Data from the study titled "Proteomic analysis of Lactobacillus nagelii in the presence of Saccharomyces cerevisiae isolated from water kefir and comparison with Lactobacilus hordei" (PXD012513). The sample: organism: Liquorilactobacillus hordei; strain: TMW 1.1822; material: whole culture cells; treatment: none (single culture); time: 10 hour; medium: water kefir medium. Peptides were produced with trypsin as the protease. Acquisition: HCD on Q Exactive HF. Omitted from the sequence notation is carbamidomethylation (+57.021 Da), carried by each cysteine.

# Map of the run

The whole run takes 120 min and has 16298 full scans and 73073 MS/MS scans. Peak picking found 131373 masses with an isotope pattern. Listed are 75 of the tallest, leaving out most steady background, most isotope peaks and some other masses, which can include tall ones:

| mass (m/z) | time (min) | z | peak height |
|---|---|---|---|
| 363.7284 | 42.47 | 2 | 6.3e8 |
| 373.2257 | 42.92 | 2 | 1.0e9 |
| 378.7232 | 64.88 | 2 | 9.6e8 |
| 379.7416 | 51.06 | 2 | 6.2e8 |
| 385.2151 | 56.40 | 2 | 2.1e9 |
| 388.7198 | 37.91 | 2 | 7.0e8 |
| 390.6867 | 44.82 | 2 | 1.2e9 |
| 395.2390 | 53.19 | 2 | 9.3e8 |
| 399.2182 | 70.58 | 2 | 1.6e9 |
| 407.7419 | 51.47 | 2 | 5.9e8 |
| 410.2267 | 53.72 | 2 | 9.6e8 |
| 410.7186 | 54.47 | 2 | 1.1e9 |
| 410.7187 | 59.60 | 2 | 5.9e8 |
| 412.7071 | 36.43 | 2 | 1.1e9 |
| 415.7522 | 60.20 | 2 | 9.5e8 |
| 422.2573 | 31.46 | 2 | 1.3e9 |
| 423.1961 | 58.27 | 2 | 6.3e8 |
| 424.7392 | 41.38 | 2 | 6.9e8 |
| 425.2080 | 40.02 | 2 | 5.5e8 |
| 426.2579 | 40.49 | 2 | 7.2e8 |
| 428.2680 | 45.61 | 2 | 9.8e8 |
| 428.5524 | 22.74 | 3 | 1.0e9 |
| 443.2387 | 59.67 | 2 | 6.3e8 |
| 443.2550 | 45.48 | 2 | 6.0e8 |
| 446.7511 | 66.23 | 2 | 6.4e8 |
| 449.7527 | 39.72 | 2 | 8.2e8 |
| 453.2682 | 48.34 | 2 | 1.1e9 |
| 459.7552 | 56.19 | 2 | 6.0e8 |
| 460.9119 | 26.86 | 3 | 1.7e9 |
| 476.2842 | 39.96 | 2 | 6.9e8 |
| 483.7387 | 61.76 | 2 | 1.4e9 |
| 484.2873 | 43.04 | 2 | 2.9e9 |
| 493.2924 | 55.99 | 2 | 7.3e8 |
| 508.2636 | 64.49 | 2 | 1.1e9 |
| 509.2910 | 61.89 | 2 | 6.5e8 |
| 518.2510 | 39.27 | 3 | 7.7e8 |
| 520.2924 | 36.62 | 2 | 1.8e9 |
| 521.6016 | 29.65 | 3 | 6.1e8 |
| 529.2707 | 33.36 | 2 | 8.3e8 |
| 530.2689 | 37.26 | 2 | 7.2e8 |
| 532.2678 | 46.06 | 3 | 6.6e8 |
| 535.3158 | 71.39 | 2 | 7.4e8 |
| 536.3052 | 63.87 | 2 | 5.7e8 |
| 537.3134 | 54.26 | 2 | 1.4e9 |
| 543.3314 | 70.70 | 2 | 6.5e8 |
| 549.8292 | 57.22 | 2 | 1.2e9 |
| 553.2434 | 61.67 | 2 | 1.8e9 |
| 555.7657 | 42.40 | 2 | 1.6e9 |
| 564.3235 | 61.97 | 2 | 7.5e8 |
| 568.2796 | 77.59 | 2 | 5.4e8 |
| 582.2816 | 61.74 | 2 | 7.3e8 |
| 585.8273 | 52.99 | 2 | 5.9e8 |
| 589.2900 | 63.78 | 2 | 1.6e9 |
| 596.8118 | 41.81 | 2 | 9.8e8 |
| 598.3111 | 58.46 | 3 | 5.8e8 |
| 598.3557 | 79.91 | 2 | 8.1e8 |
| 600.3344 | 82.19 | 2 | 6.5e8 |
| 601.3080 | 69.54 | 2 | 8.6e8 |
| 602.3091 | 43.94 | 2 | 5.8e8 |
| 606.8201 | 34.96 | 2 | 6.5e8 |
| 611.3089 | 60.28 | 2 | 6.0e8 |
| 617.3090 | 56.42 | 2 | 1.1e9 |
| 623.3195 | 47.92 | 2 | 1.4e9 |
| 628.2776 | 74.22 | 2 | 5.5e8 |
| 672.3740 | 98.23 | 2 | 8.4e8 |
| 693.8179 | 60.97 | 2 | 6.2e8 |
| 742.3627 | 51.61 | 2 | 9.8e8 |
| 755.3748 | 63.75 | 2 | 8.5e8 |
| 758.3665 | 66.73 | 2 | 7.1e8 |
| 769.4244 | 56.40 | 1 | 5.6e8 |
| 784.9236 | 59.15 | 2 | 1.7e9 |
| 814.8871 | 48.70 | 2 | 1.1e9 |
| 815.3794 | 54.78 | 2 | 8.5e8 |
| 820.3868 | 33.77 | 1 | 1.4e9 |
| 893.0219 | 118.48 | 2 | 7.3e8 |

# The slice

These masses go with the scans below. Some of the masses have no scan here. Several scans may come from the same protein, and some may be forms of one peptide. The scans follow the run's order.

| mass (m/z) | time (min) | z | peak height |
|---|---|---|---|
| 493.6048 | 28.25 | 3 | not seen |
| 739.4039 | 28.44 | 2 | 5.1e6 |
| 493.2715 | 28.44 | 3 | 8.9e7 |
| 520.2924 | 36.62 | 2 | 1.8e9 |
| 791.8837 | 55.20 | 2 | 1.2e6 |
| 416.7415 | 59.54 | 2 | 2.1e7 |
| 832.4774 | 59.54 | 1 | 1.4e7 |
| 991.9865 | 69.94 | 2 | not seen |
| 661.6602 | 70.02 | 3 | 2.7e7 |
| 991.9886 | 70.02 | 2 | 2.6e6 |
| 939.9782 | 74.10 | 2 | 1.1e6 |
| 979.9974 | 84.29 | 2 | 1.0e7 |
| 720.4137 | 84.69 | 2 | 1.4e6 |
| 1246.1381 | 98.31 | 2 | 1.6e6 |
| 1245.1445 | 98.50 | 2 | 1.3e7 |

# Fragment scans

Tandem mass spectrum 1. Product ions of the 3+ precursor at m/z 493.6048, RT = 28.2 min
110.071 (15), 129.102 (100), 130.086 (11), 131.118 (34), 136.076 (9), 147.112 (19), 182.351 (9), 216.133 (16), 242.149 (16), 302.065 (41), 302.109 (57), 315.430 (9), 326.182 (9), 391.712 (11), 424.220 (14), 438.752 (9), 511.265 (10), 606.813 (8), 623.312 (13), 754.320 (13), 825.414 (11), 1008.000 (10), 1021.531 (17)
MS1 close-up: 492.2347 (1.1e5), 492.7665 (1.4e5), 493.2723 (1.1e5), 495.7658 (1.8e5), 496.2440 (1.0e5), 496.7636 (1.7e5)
ID: LQSKPVTTAQYNK selected as M+1
Reliability: very high, 99%
From: Peptide-binding protein (BSQ49_05390, A0A3S6QP48, Liquorilactobacillus hordei)
Annotated peaks:
y1	147.112
y3	424.220
y5	623.312
y7	825.414
y9	1021.531
y9++	511.265
b2	242.149
y1-H2O	129.102
y1-NH3	130.086
imm(Y)	136.076

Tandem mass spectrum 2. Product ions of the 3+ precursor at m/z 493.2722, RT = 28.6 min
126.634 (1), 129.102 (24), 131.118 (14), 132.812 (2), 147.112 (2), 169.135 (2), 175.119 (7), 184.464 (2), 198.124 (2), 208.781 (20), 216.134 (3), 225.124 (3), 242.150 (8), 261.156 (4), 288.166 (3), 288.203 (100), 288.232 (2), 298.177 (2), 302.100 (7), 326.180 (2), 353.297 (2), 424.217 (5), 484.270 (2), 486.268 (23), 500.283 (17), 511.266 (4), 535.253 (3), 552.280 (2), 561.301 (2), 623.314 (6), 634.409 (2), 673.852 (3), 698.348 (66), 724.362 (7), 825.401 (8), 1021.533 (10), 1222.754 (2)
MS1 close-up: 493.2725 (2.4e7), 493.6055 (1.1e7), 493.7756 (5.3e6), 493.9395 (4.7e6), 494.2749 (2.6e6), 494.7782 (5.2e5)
ID: LQSKPVTTAQYNK
Reliability: very high, 99%
From: Peptide-binding protein (BSQ49_05390, A0A3S6QP48, Liquorilactobacillus hordei)
Annotated peaks:
y1	147.112
y2	261.156
y3	424.217
y4	552.280
y5	623.314
y6	724.362
y7	825.401
y9	1021.533
y9++	511.266
b2	242.150
y1-H2O	129.102
y4-NH3	535.253
y12-H2O++	673.852
b2-NH3	225.124

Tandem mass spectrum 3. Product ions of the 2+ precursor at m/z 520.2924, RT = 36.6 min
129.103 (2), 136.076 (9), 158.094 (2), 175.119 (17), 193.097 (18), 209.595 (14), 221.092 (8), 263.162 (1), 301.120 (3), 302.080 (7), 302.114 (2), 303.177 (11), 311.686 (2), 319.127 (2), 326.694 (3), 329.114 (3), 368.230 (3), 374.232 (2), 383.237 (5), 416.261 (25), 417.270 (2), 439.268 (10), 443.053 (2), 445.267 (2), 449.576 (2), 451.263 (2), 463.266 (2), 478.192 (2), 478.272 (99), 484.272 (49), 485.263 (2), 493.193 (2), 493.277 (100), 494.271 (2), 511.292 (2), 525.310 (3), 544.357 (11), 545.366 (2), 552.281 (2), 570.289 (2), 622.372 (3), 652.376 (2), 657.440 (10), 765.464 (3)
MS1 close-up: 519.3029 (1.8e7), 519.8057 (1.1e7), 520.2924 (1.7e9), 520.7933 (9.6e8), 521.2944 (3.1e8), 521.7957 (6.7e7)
ID: no peptide assigned

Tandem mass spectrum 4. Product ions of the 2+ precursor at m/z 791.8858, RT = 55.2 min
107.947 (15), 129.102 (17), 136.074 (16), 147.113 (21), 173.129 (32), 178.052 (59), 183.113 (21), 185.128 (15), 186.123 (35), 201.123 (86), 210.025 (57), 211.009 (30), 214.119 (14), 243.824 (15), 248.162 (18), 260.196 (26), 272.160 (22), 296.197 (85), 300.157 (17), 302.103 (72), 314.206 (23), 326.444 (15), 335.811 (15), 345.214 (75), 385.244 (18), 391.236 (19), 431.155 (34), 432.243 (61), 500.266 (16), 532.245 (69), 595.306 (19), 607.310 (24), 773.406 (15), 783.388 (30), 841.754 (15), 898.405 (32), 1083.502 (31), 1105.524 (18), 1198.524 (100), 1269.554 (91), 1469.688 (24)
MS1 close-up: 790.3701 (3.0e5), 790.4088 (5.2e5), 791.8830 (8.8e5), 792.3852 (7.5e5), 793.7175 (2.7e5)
ID: ISLADGQDSTYSPTK
Reliability: very high, 99%
From: Peptide-binding protein (BSQ49_05390, A0A3S6QP48, Liquorilactobacillus hordei)
Annotated peaks:
y1	147.113
y2	248.162
y3	345.214
y4	432.243
y5	595.306
y7	783.388
y8	898.405
y10	1083.502
y11	1198.524
y12	1269.554
y14	1469.688
b2	201.123
b3	314.206
b4	385.244
b5	500.266
y1-H2O	129.102
b2-H2O	183.113
b3-H2O	296.197
a2	173.129
LA internal	185.128
SLA internal	272.160
LAD internal	300.157
imm(Y)	136.074

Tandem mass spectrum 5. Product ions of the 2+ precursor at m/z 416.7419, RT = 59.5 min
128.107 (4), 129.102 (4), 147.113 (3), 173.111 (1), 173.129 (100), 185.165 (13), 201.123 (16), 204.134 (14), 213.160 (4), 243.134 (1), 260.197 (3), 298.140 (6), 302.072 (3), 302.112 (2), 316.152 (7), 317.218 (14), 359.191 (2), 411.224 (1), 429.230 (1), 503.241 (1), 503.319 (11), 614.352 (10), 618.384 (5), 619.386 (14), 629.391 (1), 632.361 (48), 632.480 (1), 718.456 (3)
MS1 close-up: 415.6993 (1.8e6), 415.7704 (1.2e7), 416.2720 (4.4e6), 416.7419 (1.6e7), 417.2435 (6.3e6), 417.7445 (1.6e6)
ID: SIESVLGK
Reliability: high, 85%
From: Peptide-binding protein (BSQ49_05390, A0A3S6QP48, Liquorilactobacillus hordei)
Annotated peaks:
y1	147.113
y2	204.134
y3	317.218
y5	503.319
y6	632.361
b2	201.123
y1-H2O	129.102
y6-H2O	614.352
a2	173.129
VL-CO internal	185.165
VL internal	213.160
IE internal	243.134
ESV-H2O internal	298.140
ESV internal	316.152

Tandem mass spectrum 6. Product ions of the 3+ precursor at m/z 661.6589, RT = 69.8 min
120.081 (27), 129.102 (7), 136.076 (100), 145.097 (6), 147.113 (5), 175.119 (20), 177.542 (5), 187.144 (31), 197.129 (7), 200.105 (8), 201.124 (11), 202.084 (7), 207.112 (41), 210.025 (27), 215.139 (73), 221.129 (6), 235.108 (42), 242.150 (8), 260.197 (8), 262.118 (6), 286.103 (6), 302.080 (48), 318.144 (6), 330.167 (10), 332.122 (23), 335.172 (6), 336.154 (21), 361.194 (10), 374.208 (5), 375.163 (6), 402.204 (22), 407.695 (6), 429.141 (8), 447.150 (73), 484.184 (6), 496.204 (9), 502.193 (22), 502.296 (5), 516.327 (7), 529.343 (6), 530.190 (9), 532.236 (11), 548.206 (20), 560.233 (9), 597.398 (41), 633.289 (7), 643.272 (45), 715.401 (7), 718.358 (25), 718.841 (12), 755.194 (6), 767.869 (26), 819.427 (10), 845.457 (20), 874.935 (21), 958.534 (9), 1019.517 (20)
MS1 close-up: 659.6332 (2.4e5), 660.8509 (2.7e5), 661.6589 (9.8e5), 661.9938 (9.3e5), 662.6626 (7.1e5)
ID: YATLVDTAEAETSDVNKR
Reliability: high, 90%
From: Peptide-binding protein (BSQ49_05390, A0A3S6QP48, Liquorilactobacillus hordei)
Annotated peaks:
y1	175.119
y4	516.327
y7	819.427
y9	1019.517
y14++	767.869
y16++	874.935
b2	235.108
b3	336.154
b3-H2O	318.144
a2	207.112
imm(Y)	136.076

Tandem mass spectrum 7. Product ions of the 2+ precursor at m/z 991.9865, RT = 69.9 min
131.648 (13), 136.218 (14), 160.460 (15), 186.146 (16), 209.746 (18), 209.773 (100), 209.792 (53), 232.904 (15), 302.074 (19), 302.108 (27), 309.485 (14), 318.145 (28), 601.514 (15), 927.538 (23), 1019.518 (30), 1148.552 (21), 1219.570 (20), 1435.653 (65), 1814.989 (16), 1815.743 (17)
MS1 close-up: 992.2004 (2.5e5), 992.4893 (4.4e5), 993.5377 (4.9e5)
ID: YATLVDTAEAETSDVNKR
Reliability: low, 60%
From: Peptide-binding protein (BSQ49_05390, A0A3S6QP48, Liquorilactobacillus hordei), if the peptide is right
Annotated peaks:
y9	1019.518
y10	1148.552
y11	1219.570
y13	1435.653
b3-H2O	318.145

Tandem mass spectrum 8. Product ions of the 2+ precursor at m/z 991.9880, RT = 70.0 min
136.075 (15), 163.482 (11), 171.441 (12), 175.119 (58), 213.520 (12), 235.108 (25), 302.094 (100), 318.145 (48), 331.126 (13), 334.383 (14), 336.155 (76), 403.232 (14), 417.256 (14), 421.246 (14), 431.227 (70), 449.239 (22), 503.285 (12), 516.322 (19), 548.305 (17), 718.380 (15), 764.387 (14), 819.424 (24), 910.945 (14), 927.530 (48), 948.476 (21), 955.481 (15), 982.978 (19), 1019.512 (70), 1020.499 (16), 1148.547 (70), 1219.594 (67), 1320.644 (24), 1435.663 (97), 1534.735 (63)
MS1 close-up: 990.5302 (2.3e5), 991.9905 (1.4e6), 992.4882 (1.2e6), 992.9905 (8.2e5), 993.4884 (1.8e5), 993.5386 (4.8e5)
Same neutral mass as scan 6, at another charge and at about the same time. The peaks in common include that scan's b2, b3, y1, y4, y7 and y9.
ID: YATLVDTAEAETSDVNKR
Reliability: very high, 99%
From: Peptide-binding protein (BSQ49_05390, A0A3S6QP48, Liquorilactobacillus hordei)
Annotated peaks:
y1	175.119
y3	417.256
y4	516.322
y6	718.380
y7	819.424
y8	948.476
y9	1019.512
y10	1148.547
y11	1219.594
y12	1320.644
y13	1435.663
y14	1534.735
b2	235.108
b3	336.155
b4	449.239
b5	548.305
b7	764.387
b3-H2O	318.145
b4-H2O	431.227
a4	421.246
parent-H2O++	982.978
imm(Y)	136.075

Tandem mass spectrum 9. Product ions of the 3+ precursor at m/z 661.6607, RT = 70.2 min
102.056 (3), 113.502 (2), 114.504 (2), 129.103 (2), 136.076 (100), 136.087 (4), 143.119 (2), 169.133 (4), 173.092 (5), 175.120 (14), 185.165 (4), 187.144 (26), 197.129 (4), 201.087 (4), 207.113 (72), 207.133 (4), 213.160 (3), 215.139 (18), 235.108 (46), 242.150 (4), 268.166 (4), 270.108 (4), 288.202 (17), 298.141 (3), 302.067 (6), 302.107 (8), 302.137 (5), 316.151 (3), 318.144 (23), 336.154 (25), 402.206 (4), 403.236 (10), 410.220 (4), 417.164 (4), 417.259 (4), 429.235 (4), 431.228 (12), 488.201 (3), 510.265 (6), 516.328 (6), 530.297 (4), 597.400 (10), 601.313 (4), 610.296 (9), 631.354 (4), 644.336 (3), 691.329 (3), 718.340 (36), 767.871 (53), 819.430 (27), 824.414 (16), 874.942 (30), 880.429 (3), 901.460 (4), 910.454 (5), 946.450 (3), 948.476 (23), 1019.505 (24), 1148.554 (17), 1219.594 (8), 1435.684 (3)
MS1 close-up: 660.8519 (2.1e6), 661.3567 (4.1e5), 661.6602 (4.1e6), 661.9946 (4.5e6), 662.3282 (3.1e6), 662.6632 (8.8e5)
Same neutral mass as scan 8, in a different charge state and at about the same time. Shared peaks include that scan's y3, y4, y7, y8, y9, y10, y11 and y13.
ID: YATLVDTAEAETSDVNKR
Reliability: very high, 99%
From: Peptide-binding protein (BSQ49_05390, A0A3S6QP48, Liquorilactobacillus hordei)
Annotated peaks:
y1	175.120
y3	417.259
y4	516.328
y5	631.354
y7	819.430
y7++	410.220
y8	948.476
y9	1019.505
y9++	510.265
y10	1148.554
y11	1219.594
y11++	610.296
y13	1435.684
y13++	718.340
y14++	767.871
y15++	824.414
y16++	874.942
y17++	910.454
b2	235.108
b3	336.154
y17-H2O++	901.460
b3-H2O	318.144
b4-H2O	431.228
b5-H2O	530.297
b9-H2O	946.450
a2	207.113
AT internal	173.092
LV-CO internal	185.165
TL-CO internal	187.144
TL-H2O internal	197.129
AE internal	201.087
LV internal	213.160
TL internal	215.139
VDT-H2O internal	298.141
TAE internal	302.137
VDT internal	316.151
DTAE internal	417.164
TLVD internal	429.235
imm(E)	102.056
imm(Y)	136.076

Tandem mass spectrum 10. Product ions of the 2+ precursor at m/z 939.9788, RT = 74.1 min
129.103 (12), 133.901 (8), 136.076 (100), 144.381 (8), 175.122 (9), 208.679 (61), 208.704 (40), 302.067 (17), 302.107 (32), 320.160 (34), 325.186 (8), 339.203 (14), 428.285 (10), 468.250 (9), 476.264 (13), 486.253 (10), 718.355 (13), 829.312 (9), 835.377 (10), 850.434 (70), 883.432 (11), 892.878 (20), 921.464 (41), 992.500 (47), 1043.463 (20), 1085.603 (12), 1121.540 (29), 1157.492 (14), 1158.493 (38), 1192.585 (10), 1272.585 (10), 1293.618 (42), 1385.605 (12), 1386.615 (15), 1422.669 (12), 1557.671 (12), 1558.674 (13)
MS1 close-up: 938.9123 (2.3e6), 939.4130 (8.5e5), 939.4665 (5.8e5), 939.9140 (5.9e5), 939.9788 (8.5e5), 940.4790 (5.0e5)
ID: VGVSLETAEAAPDQYTVK selected as M+1
Reliability: high, 90%
From: Glutathione reductase (BSQ49_12030, A0A3S6QSB1, Liquorilactobacillus hordei)
Annotated peaks:
y7	850.434
y8	921.464
y9	992.500
y10	1121.540
y11	1192.585
y12	1293.618
y13	1422.669
b4-H2O	325.186
a2	129.103
imm(Y)	136.076

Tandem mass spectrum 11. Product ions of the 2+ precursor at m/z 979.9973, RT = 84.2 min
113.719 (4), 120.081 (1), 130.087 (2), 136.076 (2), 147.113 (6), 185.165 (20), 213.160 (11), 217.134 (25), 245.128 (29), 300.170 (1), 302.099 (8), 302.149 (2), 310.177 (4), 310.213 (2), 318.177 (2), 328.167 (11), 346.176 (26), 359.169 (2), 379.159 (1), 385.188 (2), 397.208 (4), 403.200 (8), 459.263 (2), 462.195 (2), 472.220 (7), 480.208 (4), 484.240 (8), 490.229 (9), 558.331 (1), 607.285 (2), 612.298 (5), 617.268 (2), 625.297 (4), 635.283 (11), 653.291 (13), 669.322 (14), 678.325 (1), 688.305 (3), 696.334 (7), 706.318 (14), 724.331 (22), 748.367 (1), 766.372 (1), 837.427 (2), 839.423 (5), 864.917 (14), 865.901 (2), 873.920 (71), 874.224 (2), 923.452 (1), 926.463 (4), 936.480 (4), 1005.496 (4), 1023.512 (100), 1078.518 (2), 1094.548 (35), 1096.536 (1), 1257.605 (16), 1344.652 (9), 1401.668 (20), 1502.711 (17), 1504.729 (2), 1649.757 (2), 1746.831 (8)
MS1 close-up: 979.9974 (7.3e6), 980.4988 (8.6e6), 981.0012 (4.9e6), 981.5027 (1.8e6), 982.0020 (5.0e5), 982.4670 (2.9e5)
ID: IVPFTGSYAPSGLGGASSYK
Reliability: very high, 99%
From: Peptide-binding protein (BSQ49_05390, A0A3S6QP48, Liquorilactobacillus hordei)
Annotated peaks:
y1	147.113
y2	310.177
y3	397.208
y4	484.240
y6	612.298
y7	669.322
y9	839.423
y10	926.463
y11	1023.512
y12	1094.548
y13	1257.605
y14	1344.652
y15	1401.668
y16	1502.711
y18	1746.831
y18++	873.920
y19++	923.452
b2	213.160
b3	310.213
b5	558.331
b9	936.480
y1-NH3	130.087
y11-H2O	1005.496
y18-H2O++	864.917
a2	185.165
PF-CO internal	217.134
PF internal	245.128
PFT-H2O internal	328.167
PFT internal	346.176
GSYA internal	379.159
PFTG internal	403.200
PFTGS internal	490.229
PFTGSY internal	653.291
imm(F)	120.081
imm(Y)	136.076

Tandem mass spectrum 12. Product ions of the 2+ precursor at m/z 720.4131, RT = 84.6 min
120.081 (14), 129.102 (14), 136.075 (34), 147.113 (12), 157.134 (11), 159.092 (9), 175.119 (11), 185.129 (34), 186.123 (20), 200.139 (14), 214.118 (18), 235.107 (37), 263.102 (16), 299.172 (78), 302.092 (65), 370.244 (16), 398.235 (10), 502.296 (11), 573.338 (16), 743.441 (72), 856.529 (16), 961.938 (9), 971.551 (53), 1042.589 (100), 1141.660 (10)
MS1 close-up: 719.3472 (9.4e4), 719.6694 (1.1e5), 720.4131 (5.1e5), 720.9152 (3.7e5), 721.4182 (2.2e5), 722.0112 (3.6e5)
ID: IANVADLGLANAGIK
Reliability: very high, 99%
From: Glutathione reductase (BSQ49_12030, A0A3S6QSB1, Liquorilactobacillus hordei)
Annotated peaks:
y1	147.113
y5	502.296
y6	573.338
y8	743.441
y9	856.529
y10	971.551
y11	1042.589
y12	1141.660
b2	185.129
b3	299.172
b4	398.235
y1-H2O	129.102
y4-H2O	370.244
a2	157.134
NV-CO internal	186.123
NV internal	214.118

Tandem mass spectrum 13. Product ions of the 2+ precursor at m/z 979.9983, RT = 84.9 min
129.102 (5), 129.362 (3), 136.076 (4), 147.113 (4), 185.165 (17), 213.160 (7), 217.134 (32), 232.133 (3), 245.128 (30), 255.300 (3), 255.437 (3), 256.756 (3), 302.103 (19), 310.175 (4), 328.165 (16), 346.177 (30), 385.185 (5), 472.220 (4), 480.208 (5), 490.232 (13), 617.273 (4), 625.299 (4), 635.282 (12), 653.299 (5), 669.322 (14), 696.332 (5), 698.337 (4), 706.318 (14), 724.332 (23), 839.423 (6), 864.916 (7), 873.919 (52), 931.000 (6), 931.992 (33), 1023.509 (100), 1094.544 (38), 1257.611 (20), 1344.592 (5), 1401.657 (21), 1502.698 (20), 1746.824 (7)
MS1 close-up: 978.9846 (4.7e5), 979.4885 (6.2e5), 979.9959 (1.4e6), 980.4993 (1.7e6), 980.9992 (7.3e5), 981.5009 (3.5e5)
The same precursor as scan 11. Recurring here: that scan's y9, y11, y12, y13, y15, y16, y18 and y18++.
ID: IVPFTGSYAPSGLGGASSYK
Reliability: very high, 99%
From: Peptide-binding protein (BSQ49_05390, A0A3S6QP48, Liquorilactobacillus hordei)
Annotated peaks:
y1	147.113
y2	310.175
y7	669.322
y9	839.423
y11	1023.509
y12	1094.544
y13	1257.611
y15	1401.657
y16	1502.698
y18	1746.824
y18++	873.919
b2	213.160
y1-H2O	129.102
y18-H2O++	864.916
a2	185.165
PF-CO internal	217.134
PF internal	245.128
PFT-H2O internal	328.165
PFT internal	346.177
PFTGS internal	490.232
imm(Y)	136.076

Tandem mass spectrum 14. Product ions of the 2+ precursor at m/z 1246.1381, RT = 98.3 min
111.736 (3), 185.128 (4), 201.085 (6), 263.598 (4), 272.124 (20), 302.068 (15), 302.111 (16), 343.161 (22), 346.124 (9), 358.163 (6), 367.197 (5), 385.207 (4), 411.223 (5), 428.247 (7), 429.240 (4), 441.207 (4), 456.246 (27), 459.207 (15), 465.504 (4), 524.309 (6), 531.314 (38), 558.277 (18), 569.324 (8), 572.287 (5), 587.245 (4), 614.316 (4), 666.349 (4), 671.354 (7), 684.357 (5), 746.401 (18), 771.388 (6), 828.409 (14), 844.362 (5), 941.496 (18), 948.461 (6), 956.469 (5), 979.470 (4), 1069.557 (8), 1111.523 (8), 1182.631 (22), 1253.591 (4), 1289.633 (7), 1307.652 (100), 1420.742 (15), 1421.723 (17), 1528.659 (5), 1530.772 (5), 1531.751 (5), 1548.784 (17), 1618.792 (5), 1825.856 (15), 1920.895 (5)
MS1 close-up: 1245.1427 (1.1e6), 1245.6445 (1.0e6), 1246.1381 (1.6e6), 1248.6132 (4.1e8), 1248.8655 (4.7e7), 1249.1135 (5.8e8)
ID: AEAALLDSGIQIPVYSDGGTPSVTK selected as M+2
Reliability: very high, 99%
From: Peptide-binding protein (BSQ49_05390, A0A3S6QP48, Liquorilactobacillus hordei)
Annotated peaks:
y5	531.314
y8	746.401
y10	948.461
y11	1111.523
y13	1307.652
y14	1420.742
y15	1548.784
b2	201.085
b3	272.124
b4	343.161
b5	456.246
b6	569.324
b7	684.357
b8	771.388
b9	828.409
b10	941.496
b11	1069.557
b12	1182.631
y13-H2O	1289.633
y15-H2O	1530.772
y15-NH3	1531.751
b7-H2O	666.349
a5	428.247
AL internal	185.128
EAAL internal	385.207

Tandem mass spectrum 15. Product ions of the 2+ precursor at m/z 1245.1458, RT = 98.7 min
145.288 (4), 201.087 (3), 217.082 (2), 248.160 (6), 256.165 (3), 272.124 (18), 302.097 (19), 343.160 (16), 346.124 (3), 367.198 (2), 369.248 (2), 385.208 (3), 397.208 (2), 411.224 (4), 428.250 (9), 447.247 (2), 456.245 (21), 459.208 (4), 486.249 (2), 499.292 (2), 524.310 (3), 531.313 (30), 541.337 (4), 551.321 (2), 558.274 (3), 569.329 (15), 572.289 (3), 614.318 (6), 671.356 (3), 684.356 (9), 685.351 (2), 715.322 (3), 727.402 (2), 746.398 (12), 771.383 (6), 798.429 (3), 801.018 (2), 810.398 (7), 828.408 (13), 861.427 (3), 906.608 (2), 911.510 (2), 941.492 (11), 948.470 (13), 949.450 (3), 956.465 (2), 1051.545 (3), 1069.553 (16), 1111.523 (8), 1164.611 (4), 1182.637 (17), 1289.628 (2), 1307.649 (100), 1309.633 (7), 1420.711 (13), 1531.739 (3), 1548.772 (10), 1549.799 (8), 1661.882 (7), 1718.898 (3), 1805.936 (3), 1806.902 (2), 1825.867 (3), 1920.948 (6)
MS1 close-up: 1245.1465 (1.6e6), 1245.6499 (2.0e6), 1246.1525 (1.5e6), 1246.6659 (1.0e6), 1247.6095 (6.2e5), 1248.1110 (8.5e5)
ID: AEAALLDSGIQIPVYSDGGTPSVTK
Reliability: very high, 99%
From: Peptide-binding protein (BSQ49_05390, A0A3S6QP48, Liquorilactobacillus hordei)
Annotated peaks:
y2	248.160
y5	531.313
y8	746.398
y9	861.427
y10	948.470
y11	1111.523
y13	1307.649
y14	1420.711
y15	1548.772
y16	1661.882
y17	1718.898
y18	1805.936
y19	1920.948
b2	201.087
b3	272.124
b4	343.160
b5	456.245
b6	569.329
b7	684.356
b8	771.383
b9	828.408
b10	941.492
b11	1069.553
b12	1182.637
y13-H2O	1289.628
b6-H2O	551.321
b9-H2O	810.398
b11-H2O	1051.545
b12-H2O	1164.611
a5	428.250
a6	541.337
AAL internal	256.165
AALL internal	369.248
EAAL internal	385.208

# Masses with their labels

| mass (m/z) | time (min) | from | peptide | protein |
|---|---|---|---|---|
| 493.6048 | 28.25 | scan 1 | LQSKPVTTAQYNK selected as M+1 | Peptide-binding protein (A0A3S6QP48) |
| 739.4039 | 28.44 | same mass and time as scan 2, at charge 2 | LQSKPVTTAQYNK | Peptide-binding protein (A0A3S6QP48) |
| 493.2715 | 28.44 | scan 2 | LQSKPVTTAQYNK | Peptide-binding protein (A0A3S6QP48) |
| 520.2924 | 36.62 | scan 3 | no label | - |
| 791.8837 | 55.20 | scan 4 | ISLADGQDSTYSPTK | Peptide-binding protein (A0A3S6QP48) |
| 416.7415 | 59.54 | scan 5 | SIESVLGK | Peptide-binding protein (A0A3S6QP48) |
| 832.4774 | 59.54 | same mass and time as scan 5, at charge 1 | SIESVLGK | Peptide-binding protein (A0A3S6QP48) |
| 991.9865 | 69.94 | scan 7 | YATLVDTAEAETSDVNKR (uncertain) | Peptide-binding protein (A0A3S6QP48), if the peptide is right |
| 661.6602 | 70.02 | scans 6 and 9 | YATLVDTAEAETSDVNKR | Peptide-binding protein (A0A3S6QP48) |
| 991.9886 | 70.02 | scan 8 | YATLVDTAEAETSDVNKR | Peptide-binding protein (A0A3S6QP48) |
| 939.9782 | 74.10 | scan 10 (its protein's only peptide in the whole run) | VGVSLETAEAAPDQYTVK selected as M+1 | Glutathione reductase (A0A3S6QSB1) (rests on one peptide) |
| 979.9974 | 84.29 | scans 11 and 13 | IVPFTGSYAPSGLGGASSYK | Peptide-binding protein (A0A3S6QP48) |
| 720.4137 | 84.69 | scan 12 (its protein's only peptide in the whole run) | IANVADLGLANAGIK | Glutathione reductase (A0A3S6QSB1) (rests on one peptide) |
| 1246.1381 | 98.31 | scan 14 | AEAALLDSGIQIPVYSDGGTPSVTK selected as M+2 | Peptide-binding protein (A0A3S6QP48) |
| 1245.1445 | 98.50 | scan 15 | AEAALLDSGIQIPVYSDGGTPSVTK | Peptide-binding protein (A0A3S6QP48) |

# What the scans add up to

- Scans 1, 2, 4, 5, 6, 8, 9, 11, 13, 14 and 15: 6 peptides of Peptide-binding protein (BSQ49_05390, A0A3S6QP48, Liquorilactobacillus hordei). These scans cover residues 401-415, 459-466, 550-567, 574-618 and 622-634 of its 653 residues. Scan 7 may belong here too.
- Scans 10 and 12: 2 peptides of Glutathione reductase (BSQ49_12030, A0A3S6QSB1, Liquorilactobacillus hordei). These scans cover residues 259-273 and 346-363 of its 441 residues.